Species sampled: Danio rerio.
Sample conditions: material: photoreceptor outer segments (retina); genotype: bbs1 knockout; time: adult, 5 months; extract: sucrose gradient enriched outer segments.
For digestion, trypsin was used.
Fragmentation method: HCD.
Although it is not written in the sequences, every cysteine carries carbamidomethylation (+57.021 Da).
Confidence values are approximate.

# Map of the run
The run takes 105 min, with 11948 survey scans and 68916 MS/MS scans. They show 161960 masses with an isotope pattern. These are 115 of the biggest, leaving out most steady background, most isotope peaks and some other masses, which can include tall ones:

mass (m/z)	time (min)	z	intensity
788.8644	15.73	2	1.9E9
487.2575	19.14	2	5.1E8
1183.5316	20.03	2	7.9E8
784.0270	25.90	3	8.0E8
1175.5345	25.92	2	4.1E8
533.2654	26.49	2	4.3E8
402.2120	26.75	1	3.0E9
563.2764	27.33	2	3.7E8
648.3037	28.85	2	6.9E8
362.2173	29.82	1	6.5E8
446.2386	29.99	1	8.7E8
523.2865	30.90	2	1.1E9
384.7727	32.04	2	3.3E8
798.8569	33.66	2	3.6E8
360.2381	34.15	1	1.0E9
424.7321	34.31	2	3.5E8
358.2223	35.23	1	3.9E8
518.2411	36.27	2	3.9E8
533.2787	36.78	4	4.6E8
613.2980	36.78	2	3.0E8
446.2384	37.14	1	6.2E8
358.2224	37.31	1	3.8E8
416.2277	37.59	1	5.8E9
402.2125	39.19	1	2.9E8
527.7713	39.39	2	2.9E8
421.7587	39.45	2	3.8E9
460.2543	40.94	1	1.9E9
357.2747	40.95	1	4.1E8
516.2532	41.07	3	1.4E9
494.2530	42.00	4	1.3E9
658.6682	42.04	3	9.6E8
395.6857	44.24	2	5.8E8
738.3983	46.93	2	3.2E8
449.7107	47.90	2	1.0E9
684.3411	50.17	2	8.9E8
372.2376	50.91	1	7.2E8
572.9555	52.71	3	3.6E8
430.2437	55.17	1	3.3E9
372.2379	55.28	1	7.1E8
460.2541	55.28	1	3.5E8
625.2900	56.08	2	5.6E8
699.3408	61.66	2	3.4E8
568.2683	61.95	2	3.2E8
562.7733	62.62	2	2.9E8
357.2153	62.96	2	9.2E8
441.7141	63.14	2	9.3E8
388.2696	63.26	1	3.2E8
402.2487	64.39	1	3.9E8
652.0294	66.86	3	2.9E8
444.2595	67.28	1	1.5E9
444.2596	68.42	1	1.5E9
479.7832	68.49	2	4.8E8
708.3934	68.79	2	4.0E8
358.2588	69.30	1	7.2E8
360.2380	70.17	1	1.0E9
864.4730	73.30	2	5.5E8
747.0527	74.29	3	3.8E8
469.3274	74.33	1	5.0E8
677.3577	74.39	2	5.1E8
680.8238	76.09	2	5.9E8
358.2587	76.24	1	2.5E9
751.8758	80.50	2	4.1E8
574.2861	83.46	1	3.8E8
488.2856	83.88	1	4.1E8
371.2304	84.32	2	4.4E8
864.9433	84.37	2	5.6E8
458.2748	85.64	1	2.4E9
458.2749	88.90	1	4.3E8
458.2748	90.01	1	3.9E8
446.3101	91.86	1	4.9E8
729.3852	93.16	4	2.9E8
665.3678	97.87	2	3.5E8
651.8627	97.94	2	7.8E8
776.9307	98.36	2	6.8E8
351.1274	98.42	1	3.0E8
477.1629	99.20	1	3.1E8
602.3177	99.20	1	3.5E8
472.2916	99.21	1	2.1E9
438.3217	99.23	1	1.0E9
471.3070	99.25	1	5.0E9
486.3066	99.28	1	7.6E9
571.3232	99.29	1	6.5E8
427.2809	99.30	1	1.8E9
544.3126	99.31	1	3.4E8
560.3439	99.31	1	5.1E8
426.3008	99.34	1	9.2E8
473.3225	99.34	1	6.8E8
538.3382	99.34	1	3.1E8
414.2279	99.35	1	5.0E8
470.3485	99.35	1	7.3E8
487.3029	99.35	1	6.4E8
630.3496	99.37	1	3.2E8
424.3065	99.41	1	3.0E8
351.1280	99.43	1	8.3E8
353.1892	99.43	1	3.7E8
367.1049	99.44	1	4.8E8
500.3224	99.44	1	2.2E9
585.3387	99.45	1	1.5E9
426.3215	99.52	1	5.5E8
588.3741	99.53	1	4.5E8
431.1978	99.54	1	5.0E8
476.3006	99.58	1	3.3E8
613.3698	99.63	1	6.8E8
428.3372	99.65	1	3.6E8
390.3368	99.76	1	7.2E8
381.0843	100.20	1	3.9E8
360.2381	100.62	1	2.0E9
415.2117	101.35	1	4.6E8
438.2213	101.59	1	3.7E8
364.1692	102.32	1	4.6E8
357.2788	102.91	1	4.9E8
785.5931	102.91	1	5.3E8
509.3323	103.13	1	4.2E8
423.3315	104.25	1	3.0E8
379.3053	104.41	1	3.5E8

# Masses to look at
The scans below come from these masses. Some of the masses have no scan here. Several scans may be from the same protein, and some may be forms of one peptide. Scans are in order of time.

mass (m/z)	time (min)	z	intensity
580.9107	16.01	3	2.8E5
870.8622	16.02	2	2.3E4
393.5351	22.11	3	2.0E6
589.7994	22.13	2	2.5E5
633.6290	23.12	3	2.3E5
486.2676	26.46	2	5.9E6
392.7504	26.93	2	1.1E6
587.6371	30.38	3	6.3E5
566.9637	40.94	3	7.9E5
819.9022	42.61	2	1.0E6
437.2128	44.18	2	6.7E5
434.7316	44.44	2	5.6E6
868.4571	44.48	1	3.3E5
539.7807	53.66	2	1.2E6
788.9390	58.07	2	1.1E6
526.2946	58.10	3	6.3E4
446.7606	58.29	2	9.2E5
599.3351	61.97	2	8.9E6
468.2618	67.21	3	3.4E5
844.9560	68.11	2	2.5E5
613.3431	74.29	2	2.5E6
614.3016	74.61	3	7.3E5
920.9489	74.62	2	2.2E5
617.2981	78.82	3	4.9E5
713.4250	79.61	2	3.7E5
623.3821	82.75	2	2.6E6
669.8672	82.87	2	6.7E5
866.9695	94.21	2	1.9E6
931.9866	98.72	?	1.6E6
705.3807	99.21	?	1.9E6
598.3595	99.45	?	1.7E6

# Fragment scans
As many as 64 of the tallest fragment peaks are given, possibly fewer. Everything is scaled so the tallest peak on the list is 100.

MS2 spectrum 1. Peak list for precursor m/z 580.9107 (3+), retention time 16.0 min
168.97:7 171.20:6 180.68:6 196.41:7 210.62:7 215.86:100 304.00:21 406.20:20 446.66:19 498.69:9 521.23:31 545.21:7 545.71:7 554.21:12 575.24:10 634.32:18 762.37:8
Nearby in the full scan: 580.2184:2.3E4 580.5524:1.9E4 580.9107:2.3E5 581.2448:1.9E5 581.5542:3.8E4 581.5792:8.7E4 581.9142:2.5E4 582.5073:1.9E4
Putative IDs:
  (+42.01)-SGDHSHNDSQIDSGSR (highly likely)
Protein: DNA topoisomerase I (top1a, Q1ED17)
Explained peaks: 406.20: y4 | 521.23: y5 | 634.32: y6 | 762.37: y7 | 446.66: b8^2 | 554.21: b10^2 | 575.24: parent-17^3

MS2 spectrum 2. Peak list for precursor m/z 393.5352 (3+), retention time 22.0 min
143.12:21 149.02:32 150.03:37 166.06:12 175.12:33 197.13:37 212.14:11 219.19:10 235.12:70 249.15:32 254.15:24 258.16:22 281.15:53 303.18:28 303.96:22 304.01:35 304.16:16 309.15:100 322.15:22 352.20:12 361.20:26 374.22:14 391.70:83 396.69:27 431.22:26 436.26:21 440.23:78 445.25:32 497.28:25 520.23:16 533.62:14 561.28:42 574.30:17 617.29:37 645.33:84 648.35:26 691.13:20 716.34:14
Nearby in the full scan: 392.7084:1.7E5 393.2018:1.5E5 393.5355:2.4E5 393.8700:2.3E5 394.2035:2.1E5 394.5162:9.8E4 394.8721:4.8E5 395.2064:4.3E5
Putative IDs:
  EGIPHAEAAQR (almost certain)
Protein: Malic enzyme (me3, A4QPA0)
Explained peaks: 175.12: y1 | 303.18: y2 | 374.22: y3 | 445.25: y4 | 574.30: y5 | 645.33: y6 | 391.70: y7^2 | 440.23: y8^2 | 431.22: y8-18^2 | 716.34: b7-18

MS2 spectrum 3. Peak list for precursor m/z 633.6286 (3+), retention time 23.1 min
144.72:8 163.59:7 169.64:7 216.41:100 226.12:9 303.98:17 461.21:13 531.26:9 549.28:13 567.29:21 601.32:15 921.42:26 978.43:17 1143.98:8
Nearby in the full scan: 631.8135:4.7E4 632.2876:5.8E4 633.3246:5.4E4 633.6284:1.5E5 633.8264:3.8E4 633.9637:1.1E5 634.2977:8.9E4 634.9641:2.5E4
Putative IDs:
  HQLSTPQEGPTSSEDSAK (about even)
Protein: Si:ch211-244c8.4 (si:ch211-244c8.4, A0A0R4IT13), if the peptide is right
Explained peaks: 921.42: y9 | 461.21: y9^2 | 978.43: y10 | 567.29: b5 | 549.28: b5-18

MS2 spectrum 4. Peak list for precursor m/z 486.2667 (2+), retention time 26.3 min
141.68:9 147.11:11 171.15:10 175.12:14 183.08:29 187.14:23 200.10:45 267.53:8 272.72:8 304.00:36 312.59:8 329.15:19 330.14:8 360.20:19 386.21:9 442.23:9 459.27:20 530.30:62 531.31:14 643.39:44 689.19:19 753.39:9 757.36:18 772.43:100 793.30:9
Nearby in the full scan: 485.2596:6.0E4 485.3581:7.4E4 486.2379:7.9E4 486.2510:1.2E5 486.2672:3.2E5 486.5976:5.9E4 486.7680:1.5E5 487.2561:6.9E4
Putative IDs:
  AQELAVANR (almost certain)
Protein: Regulator of G-protein signaling 9-binding protein (si:ch73-167i17.6, A0A8M2BH52)
Explained peaks: 175.12: y1 | 360.20: y3 | 459.27: y4 | 530.30: y5 | 643.39: y6 | 772.43: y7 | 200.10: b2 | 329.15: b3 | 442.23: b4 | 183.08: b2-17

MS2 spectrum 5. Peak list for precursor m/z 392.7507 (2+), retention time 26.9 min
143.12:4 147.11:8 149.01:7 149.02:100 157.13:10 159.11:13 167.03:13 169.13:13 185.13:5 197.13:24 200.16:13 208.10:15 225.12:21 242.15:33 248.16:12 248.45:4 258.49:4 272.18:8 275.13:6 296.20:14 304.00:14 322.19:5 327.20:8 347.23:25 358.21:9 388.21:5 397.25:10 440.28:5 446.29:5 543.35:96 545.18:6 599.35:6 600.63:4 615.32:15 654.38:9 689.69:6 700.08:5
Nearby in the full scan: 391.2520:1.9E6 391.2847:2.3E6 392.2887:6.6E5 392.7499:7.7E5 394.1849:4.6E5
Putative IDs:
  LQPVVTK (almost certain)
Protein: Aminopeptidase-like 1 (npepl1, Q561T4)
Explained peaks: 147.11: y1 | 248.16: y2 | 347.23: y3 | 446.29: y4 | 543.35: y5 | 272.18: y5^2 | 242.15: b2 | 654.38: y6-17 | 327.20: y6-18^2 | 225.12: b2-17 | 169.13: int(PV-28) | 197.13: int(PV) | 296.20: int(PVV) | 397.25: int(PVVT)

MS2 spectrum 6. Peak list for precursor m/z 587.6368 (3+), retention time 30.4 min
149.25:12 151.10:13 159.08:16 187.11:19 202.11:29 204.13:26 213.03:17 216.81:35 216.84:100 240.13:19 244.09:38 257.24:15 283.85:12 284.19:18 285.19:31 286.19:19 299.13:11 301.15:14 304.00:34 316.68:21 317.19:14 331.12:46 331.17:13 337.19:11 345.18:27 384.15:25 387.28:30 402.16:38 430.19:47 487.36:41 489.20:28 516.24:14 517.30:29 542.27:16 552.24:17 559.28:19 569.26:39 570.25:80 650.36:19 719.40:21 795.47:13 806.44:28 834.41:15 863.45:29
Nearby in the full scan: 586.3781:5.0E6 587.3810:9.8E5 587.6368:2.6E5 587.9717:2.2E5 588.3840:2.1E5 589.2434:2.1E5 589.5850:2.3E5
Putative IDs:
  HLIQTGM(+15.99)TGSTTTVAAR (highly likely)
Protein: Regulator of G-protein signaling 9-binding protein (si:ch73-167i17.6, A0A8M2BH52)
Explained peaks: 317.19: y3 | 517.30: y5 | 719.40: y7 | 806.44: y8 | 863.45: y9 | 650.36: b6 | 316.68: b6-18^2

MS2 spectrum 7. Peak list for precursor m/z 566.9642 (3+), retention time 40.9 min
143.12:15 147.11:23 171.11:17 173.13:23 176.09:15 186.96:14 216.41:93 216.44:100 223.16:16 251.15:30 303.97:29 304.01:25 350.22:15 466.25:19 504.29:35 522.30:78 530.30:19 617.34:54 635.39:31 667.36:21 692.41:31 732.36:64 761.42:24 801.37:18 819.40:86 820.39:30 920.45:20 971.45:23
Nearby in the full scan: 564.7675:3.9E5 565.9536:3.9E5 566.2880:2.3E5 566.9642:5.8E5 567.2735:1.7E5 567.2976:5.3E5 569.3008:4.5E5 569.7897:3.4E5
Putative IDs:
  HLVTALGSTSDSQNLR (almost certain)
Protein: Regulator of G-protein signaling 9-binding protein (si:ch73-167i17.6, A0A8M2BH52)
Explained peaks: 530.30: y4 | 617.34: y5 | 732.36: y6 | 819.40: y7 | 920.45: y8 | 251.15: b2 | 350.22: b3 | 522.30: b5 | 635.39: b6 | 692.41: b7 | 801.37: y7-18 | 504.29: b5-18 | 761.42: b8-18 | 223.16: a2 | 143.12: int(LG-28) | 171.11: int(LG)

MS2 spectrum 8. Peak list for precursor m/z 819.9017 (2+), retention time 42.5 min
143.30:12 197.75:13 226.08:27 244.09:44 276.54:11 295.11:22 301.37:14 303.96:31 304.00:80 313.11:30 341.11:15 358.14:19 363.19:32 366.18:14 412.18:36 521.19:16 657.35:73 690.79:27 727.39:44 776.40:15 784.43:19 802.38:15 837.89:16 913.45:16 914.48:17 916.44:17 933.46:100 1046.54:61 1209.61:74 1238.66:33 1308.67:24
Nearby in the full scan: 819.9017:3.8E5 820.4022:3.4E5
Putative IDs:
  ENSVYLSQNQLSEK (highly likely)
Protein: ER membrane protein complex subunit 10 (emc10, A7E2M3)
Explained peaks: 363.19: y3 | 933.46: y8 | 1046.54: y9 | 1209.61: y10 | 1308.67: y11 | 244.09: b2 | 916.44: y8-17 | 226.08: b2-18 | 313.11: b3-18 | 412.18: b4-18

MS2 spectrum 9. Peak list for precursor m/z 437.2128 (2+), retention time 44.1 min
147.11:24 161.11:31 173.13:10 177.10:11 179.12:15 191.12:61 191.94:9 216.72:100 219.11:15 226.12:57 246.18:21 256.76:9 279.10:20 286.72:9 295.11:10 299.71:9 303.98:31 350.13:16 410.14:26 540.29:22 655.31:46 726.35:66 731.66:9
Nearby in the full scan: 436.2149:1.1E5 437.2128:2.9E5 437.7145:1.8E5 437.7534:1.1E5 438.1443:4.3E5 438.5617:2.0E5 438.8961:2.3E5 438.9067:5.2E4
Putative IDs:
  FADYMVK (almost certain)
Protein: Glycine--tRNA ligase (gars1, A0AB13A8A7)
Explained peaks: 147.11: y1 | 246.18: y2 | 540.29: y4 | 655.31: y5 | 726.35: y6 | 219.11: b2 | 191.12: a2 | 279.10: int(DY) | 295.11: int(YM) | 350.13: int(ADY) | 410.14: int(DYM)

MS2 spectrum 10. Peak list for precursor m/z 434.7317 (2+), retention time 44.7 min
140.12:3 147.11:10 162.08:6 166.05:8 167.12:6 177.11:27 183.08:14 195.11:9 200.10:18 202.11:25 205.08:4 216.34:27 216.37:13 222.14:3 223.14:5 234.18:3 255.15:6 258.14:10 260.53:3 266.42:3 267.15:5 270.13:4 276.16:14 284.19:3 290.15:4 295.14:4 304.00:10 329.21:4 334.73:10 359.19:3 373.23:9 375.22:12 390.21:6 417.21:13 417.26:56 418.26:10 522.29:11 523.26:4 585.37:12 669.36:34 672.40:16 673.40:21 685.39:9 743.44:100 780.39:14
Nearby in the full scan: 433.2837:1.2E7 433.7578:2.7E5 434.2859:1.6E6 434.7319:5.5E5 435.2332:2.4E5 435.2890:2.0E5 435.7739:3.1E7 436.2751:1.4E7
Putative IDs:
  AQFFVEK (highly likely)
Protein: Prohibitin-2a isoform X1 (phb2a, A0AC58GFD7)
Explained peaks: 147.11: y1 | 276.16: y2 | 375.22: y3 | 522.29: y4 | 669.36: y5 | 200.10: b2 | 258.14: y2-18 | 780.39: y6-17 | 390.21: y6-18^2 | 183.08: b2-17

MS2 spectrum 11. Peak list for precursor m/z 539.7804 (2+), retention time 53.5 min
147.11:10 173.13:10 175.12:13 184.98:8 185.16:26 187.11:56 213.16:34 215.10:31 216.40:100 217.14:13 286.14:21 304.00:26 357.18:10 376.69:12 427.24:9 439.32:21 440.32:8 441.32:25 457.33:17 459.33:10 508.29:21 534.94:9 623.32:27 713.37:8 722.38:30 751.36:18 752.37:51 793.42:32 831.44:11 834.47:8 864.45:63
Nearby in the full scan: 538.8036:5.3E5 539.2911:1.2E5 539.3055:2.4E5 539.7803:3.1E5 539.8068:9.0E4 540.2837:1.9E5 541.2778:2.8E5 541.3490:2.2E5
Putative IDs:
  DVAAVDGLYR (almost certain)
Protein: ER membrane protein complex subunit 10 (emc10, A7E2M3)
Explained peaks: 175.12: y1 | 508.29: y4 | 623.32: y5 | 722.38: y6 | 793.42: y7 | 864.45: y8 | 215.10: b2 | 286.14: b3 | 357.18: b4 | 187.11: a2

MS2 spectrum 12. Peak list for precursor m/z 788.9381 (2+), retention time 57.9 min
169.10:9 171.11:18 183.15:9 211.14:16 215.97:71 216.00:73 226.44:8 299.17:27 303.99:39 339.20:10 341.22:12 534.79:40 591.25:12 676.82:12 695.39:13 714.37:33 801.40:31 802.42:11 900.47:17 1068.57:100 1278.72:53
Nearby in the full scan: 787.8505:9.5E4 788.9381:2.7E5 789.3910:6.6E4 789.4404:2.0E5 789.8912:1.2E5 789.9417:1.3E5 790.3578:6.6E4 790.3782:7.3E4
Putative IDs:
  VAQPLPAVSPGGLQDK (highly likely)
Protein: C-terminal-binding protein 2 (ctbp2a, A0AB32TB39)
Explained peaks: 714.37: y7 | 801.40: y8 | 900.47: y9 | 1068.57: y11 | 534.79: y11^2 | 1278.72: y13 | 171.11: b2 | 299.17: b3 | 169.10: int(PA) | 183.15: int(PL-28) | 211.14: int(PL) | 339.20: int(QPL)

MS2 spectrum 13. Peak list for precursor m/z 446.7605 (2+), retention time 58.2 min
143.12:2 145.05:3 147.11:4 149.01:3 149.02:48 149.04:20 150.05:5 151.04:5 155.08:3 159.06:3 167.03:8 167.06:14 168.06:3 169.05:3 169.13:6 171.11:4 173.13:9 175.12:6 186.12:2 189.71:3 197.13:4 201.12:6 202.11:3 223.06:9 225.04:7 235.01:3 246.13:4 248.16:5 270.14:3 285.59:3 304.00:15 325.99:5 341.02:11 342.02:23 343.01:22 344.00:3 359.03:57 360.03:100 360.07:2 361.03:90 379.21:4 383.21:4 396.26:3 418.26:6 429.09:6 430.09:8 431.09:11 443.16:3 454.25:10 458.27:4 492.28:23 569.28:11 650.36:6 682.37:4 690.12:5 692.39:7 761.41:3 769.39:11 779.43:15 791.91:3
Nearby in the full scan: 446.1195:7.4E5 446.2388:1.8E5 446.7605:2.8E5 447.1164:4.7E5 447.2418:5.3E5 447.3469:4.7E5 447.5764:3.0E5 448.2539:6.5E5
Putative IDs:
  LSSLPFTK (more likely than not)
Protein: Nuclear transport factor 2 isoform X1 (nutf2, A0AC58HTA0), if the peptide is right
Explained peaks: 147.11: y1 | 248.16: y2 | 492.28: y4 | 692.39: y6 | 779.43: y7 | 201.12: b2 | 761.41: y7-18 | 270.14: b3-18 | 173.13: a2
Apparently also in the isolation window: FGPVAVSIDAAHR/3 at m/z 447.24, with 175.12: y1 | 383.21: y3 | 454.25: y4 | 569.28: y5 | 769.39: y7

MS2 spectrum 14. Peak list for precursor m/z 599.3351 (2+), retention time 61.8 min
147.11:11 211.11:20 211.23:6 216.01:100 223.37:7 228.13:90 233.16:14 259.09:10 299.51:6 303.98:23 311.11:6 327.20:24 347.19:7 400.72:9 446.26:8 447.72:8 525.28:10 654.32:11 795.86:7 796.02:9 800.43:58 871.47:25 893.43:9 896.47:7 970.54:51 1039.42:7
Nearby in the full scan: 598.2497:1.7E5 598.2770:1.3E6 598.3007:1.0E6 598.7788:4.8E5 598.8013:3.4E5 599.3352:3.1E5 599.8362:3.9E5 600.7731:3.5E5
Putative IDs:
  VQVAPWAVEAK (almost certain)
Protein: Regulator of G-protein signaling 9-binding protein (si:ch73-167i17.6, A0A8M2BH52)
Explained peaks: 147.11: y1 | 347.19: y3 | 800.43: y7 | 400.72: y7^2 | 871.47: y8 | 970.54: y9 | 228.13: b2 | 327.20: b3 | 211.11: b2-17 | 654.32: int(PWAVEA)

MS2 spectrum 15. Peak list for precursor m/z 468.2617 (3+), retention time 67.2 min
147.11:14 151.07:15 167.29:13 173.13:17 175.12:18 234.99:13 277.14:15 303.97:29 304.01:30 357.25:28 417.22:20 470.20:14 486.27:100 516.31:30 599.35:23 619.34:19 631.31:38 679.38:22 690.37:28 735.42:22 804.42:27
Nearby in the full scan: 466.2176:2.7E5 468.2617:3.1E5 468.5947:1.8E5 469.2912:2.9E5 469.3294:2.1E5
Putative IDs:
  RSLEIGQDFPLK (highly likely)
Protein: Regulator of G-protein signaling 9-binding protein (si:ch73-167i17.6, A0A8M2BH52)
Explained peaks: 147.11: y1 | 357.25: y3 | 619.34: y5 | 804.42: y7 | 486.27: b4 | 599.35: b5

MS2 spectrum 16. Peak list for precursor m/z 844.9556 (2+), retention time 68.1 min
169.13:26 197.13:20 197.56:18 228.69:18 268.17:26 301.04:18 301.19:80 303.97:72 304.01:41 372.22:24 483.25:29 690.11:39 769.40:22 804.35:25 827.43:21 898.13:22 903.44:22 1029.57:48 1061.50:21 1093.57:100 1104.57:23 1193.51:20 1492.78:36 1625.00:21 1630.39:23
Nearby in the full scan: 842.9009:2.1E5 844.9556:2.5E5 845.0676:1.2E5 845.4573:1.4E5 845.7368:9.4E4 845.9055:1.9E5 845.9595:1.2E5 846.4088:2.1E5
Putative IDs:
  PVASQLPIM(+15.99)YQQLGK (more likely than not)
Protein: Prohibitin-2a isoform X1 (phb2a, A0AC58GFD7), if the peptide is right
Explained peaks: 1093.57: y9 | 1492.78: y13 | 197.13: b2 | 268.17: b3 | 483.25: b5 | 1029.57: y9-64 | 169.13: a2

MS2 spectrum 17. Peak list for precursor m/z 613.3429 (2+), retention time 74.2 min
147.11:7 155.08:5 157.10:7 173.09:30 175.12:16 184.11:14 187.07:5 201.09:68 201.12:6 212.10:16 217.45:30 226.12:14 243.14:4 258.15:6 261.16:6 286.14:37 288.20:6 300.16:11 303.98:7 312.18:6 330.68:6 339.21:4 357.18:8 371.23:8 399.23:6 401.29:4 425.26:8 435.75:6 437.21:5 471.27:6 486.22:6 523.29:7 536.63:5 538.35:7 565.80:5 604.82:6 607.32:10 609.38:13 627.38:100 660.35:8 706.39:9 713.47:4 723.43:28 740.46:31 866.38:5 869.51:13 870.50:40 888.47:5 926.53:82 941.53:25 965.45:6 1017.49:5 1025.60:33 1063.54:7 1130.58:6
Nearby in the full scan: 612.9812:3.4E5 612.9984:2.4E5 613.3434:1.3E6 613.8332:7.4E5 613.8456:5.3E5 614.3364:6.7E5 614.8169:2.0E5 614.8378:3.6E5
Putative IDs:
  AEVGELPEIIR (almost certain)
Protein: Glycine--tRNA ligase (gars1, A0AB13A8A7)
Explained peaks: 175.12: y1 | 288.20: y2 | 401.29: y3 | 627.38: y5 | 740.46: y6 | 869.51: y7 | 926.53: y8 | 1025.60: y9 | 201.09: b2 | 300.16: b3 | 357.18: b4 | 486.22: b5 | 173.09: a2 | 157.10: int(VG) | 187.07: int(GE) | 243.14: int(EL) | 286.14: int(EVG) | 399.23: int(VGEL)

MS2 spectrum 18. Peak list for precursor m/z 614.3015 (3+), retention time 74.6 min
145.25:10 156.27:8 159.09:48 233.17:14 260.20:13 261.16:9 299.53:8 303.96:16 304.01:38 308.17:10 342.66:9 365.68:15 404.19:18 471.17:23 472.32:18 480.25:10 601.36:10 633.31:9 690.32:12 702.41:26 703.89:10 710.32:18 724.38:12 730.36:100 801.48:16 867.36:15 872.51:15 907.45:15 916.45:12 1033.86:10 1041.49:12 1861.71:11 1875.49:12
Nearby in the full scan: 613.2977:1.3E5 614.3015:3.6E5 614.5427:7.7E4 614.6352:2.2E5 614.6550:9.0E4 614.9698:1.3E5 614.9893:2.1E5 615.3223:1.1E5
Putative IDs:
  GHIATMLNSWPEEDIK (highly likely)
Protein: Malic enzyme (me3, A4QPA0)
Explained peaks: 260.20: y2 | 633.31: y5 | 730.36: y6 | 365.68: y6^2 | 916.45: y7 | 308.17: b3 | 480.25: b5 | 724.38: b7 | 907.45: b9-18 | 471.17: int(PEED) | 159.09: imm(W)

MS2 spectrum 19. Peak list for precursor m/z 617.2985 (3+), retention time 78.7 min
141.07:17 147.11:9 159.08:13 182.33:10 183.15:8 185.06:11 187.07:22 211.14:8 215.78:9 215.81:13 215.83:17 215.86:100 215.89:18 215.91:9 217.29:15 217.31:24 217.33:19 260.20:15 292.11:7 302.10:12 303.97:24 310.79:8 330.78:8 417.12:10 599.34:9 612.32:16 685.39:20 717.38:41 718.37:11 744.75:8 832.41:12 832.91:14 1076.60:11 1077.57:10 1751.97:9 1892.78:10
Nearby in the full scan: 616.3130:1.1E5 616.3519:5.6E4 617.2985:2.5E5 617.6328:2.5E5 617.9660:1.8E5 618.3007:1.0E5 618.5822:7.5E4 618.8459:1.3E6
Putative IDs:
  ADDDPIM(+15.99)GFHQSFILK (highly likely)
Protein: Nuclear transport factor 2 isoform X1 (nutf2, A0AC58HTA0)
Explained peaks: 147.11: y1 | 260.20: y2 | 1076.60: y9 | 612.32: y10^2 | 717.38: y12^2 | 832.41: y14^2 | 187.07: b2 | 302.10: b3 | 417.12: b4 | 685.39: y12-64^2 | 159.08: a2 | 832.91: y14^2 13C

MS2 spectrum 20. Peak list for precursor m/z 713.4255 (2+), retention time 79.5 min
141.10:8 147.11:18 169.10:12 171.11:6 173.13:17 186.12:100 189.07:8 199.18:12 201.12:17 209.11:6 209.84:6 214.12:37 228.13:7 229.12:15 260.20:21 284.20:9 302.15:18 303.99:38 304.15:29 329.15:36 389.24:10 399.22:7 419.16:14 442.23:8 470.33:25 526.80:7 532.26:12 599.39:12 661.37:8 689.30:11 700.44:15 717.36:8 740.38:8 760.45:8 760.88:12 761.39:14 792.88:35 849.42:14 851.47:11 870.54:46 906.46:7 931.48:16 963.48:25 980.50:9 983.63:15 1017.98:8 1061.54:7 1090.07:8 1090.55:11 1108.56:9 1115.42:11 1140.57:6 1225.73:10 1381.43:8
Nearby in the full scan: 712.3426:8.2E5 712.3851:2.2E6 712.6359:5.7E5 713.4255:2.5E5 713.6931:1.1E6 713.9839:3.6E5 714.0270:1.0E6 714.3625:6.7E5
Putative IDs:
  TVGNALGITPTIIR (highly likely)
Protein: Aminopeptidase-like 1 (npepl1, Q561T4)
Explained peaks: 599.39: y5 | 700.44: y6 | 870.54: y8 | 983.63: y9 | 1225.73: y12 | 201.12: b2 | 173.13: a2

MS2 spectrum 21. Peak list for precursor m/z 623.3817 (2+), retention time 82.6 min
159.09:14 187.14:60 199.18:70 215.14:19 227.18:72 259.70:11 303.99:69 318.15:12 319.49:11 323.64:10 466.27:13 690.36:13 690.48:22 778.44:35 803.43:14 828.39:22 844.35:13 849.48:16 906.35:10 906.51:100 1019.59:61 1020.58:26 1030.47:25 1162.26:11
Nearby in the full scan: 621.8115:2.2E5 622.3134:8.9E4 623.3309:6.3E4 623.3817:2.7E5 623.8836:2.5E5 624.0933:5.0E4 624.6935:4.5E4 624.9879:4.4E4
Putative IDs:
  LLIGAGALAYGVK (highly likely)
Protein: Prohibitin-2a isoform X1 (phb2a, A0AC58GFD7)
Explained peaks: 466.27: y4 | 778.44: y8 | 849.48: y9 | 906.51: y10 | 1019.59: y11 | 227.18: b2 | 199.18: a2

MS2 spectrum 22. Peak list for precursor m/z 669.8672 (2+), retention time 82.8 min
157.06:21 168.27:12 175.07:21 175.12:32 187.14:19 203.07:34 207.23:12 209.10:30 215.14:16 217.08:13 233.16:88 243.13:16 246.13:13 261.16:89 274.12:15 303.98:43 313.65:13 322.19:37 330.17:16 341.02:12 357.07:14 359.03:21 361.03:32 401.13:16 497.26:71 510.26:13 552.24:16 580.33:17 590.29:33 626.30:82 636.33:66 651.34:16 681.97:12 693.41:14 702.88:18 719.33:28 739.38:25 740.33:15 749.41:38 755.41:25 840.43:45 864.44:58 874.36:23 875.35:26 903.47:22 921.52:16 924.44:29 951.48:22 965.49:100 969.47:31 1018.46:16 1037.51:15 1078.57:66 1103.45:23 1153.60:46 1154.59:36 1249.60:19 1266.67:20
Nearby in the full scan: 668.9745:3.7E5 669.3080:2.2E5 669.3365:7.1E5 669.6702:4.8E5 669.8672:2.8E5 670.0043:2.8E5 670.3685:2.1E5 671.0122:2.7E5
Putative IDs:
  LFLTDISSSSLR (almost certain)
Protein: Arginine-hydroxylase NDUFAF5, mitochondrial (ndufaf5, A3KP37)
Explained peaks: 175.12: y1 | 636.33: y6 | 749.41: y7 | 864.44: y8 | 965.49: y9 | 1078.57: y10 | 261.16: b2 | 233.16: a2 | 330.17: int(LTD)
Apparently also in the isolation window: SDSEIAHIALETLEGHQR/3 at m/z 669.34, with 203.07: b2 | 497.26: y4 | 626.30: y5 | 739.38: y6 | 740.33: b7 | 840.43: y7 | 924.44: b9 | 969.47: y8 | 1153.60: y10 | 1266.67: y11

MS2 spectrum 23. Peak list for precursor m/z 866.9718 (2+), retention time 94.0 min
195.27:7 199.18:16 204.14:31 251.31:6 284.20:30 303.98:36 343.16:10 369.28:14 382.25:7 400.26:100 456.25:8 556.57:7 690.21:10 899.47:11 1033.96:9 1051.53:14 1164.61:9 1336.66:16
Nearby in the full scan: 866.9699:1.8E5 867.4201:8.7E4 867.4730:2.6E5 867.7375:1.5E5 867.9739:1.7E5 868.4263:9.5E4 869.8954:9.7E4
Putative IDs:
  ILGLGDLGGYGM(+15.99)GIPVGK (highly likely)
Protein: Malic enzyme (me3, A4QPA0)
Explained peaks: 204.14: y2 | 400.26: y4 | 1051.53: y11 | 1164.61: y12 | 1336.66: y14 | 284.20: b3 | 382.25: y4-18 | 199.18: a2 | 343.16: int(GLGD)

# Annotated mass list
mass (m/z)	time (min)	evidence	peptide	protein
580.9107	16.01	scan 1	(+42.01)-SGDHSHNDSQIDSGSR	top1a
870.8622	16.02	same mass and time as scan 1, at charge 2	(+42.01)-SGDHSHNDSQIDSGSR	top1a
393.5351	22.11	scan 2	EGIPHAEAAQR	me3
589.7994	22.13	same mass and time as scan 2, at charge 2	EGIPHAEAAQR	me3
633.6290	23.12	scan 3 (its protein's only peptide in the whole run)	HQLSTPQEGPTSSEDSAK (uncertain)	si:ch211-244c8.4, if the peptide is right (rests on one peptide)
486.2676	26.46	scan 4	AQELAVANR	si:ch73-167i17.6
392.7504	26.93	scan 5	LQPVVTK	npepl1
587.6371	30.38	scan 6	HLIQTGM(+15.99)TGSTTTVAAR	si:ch73-167i17.6
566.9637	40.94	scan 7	HLVTALGSTSDSQNLR	si:ch73-167i17.6
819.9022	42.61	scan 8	ENSVYLSQNQLSEK	emc10
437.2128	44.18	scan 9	FADYMVK	gars1
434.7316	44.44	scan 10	AQFFVEK	phb2a
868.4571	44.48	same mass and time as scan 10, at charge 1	AQFFVEK	phb2a
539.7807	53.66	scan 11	DVAAVDGLYR	emc10
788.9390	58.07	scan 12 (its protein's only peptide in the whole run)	VAQPLPAVSPGGLQDK	ctbp2a (rests on one peptide)
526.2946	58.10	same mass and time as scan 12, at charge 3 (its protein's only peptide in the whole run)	VAQPLPAVSPGGLQDK	ctbp2a (rests on one peptide)
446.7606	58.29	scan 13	LSSLPFTK (uncertain)	nutf2, if the peptide is right
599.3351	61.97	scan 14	VQVAPWAVEAK	si:ch73-167i17.6
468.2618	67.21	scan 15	RSLEIGQDFPLK	si:ch73-167i17.6
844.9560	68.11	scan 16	PVASQLPIM(+15.99)YQQLGK (uncertain)	phb2a, if the peptide is right
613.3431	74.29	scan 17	AEVGELPEIIR	gars1
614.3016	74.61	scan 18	GHIATMLNSWPEEDIK	me3
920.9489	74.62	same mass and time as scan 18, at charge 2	GHIATMLNSWPEEDIK	me3
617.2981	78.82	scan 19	ADDDPIM(+15.99)GFHQSFILK	nutf2
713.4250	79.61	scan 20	TVGNALGITPTIIR	npepl1
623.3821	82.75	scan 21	LLIGAGALAYGVK	phb2a
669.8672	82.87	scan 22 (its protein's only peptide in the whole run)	LFLTDISSSSLR	ndufaf5 (rests on one peptide)
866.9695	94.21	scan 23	ILGLGDLGGYGM(+15.99)GIPVGK	me3
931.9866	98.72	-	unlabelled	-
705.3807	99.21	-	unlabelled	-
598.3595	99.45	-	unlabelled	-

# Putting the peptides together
- Scans 2, 18 and 23: 3 peptides of Malic enzyme (me3, A4QPA0). These scans cover residues 165-180, 190-207 and 354-364 of its 603 residues.
- Scans 4, 6, 7, 14 and 15: 5 peptides of Regulator of G-protein signaling 9-binding protein (si:ch73-167i17.6, A0A8M2BH52). These scans cover residues 22-37, 47-55, 95-106, 111-127 and 168-178 of its 242 residues.
- Scans 5 and 20: 2 peptides of Aminopeptidase-like 1 (npepl1, Q561T4). These scans cover residues 43-49 and 203-216 of its 525 residues.
- Scans 8 and 11: 2 peptides of ER membrane protein complex subunit 10 (emc10, A7E2M3). These scans cover residues 73-86 and 93-102 of its 257 residues.
- Scans 9 and 17: 2 peptides of Glycine--tRNA ligase (gars1, A0AB13A8A7). These scans cover residues 208-214 and 707-717 of its 749 residues.
- Scans 10 and 21: 2 peptides of Prohibitin-2a isoform X1 (phb2a, A0AC58GFD7). These scans cover residues 33-45 and 218-224 of its 302 residues. Scan 16 may belong here too.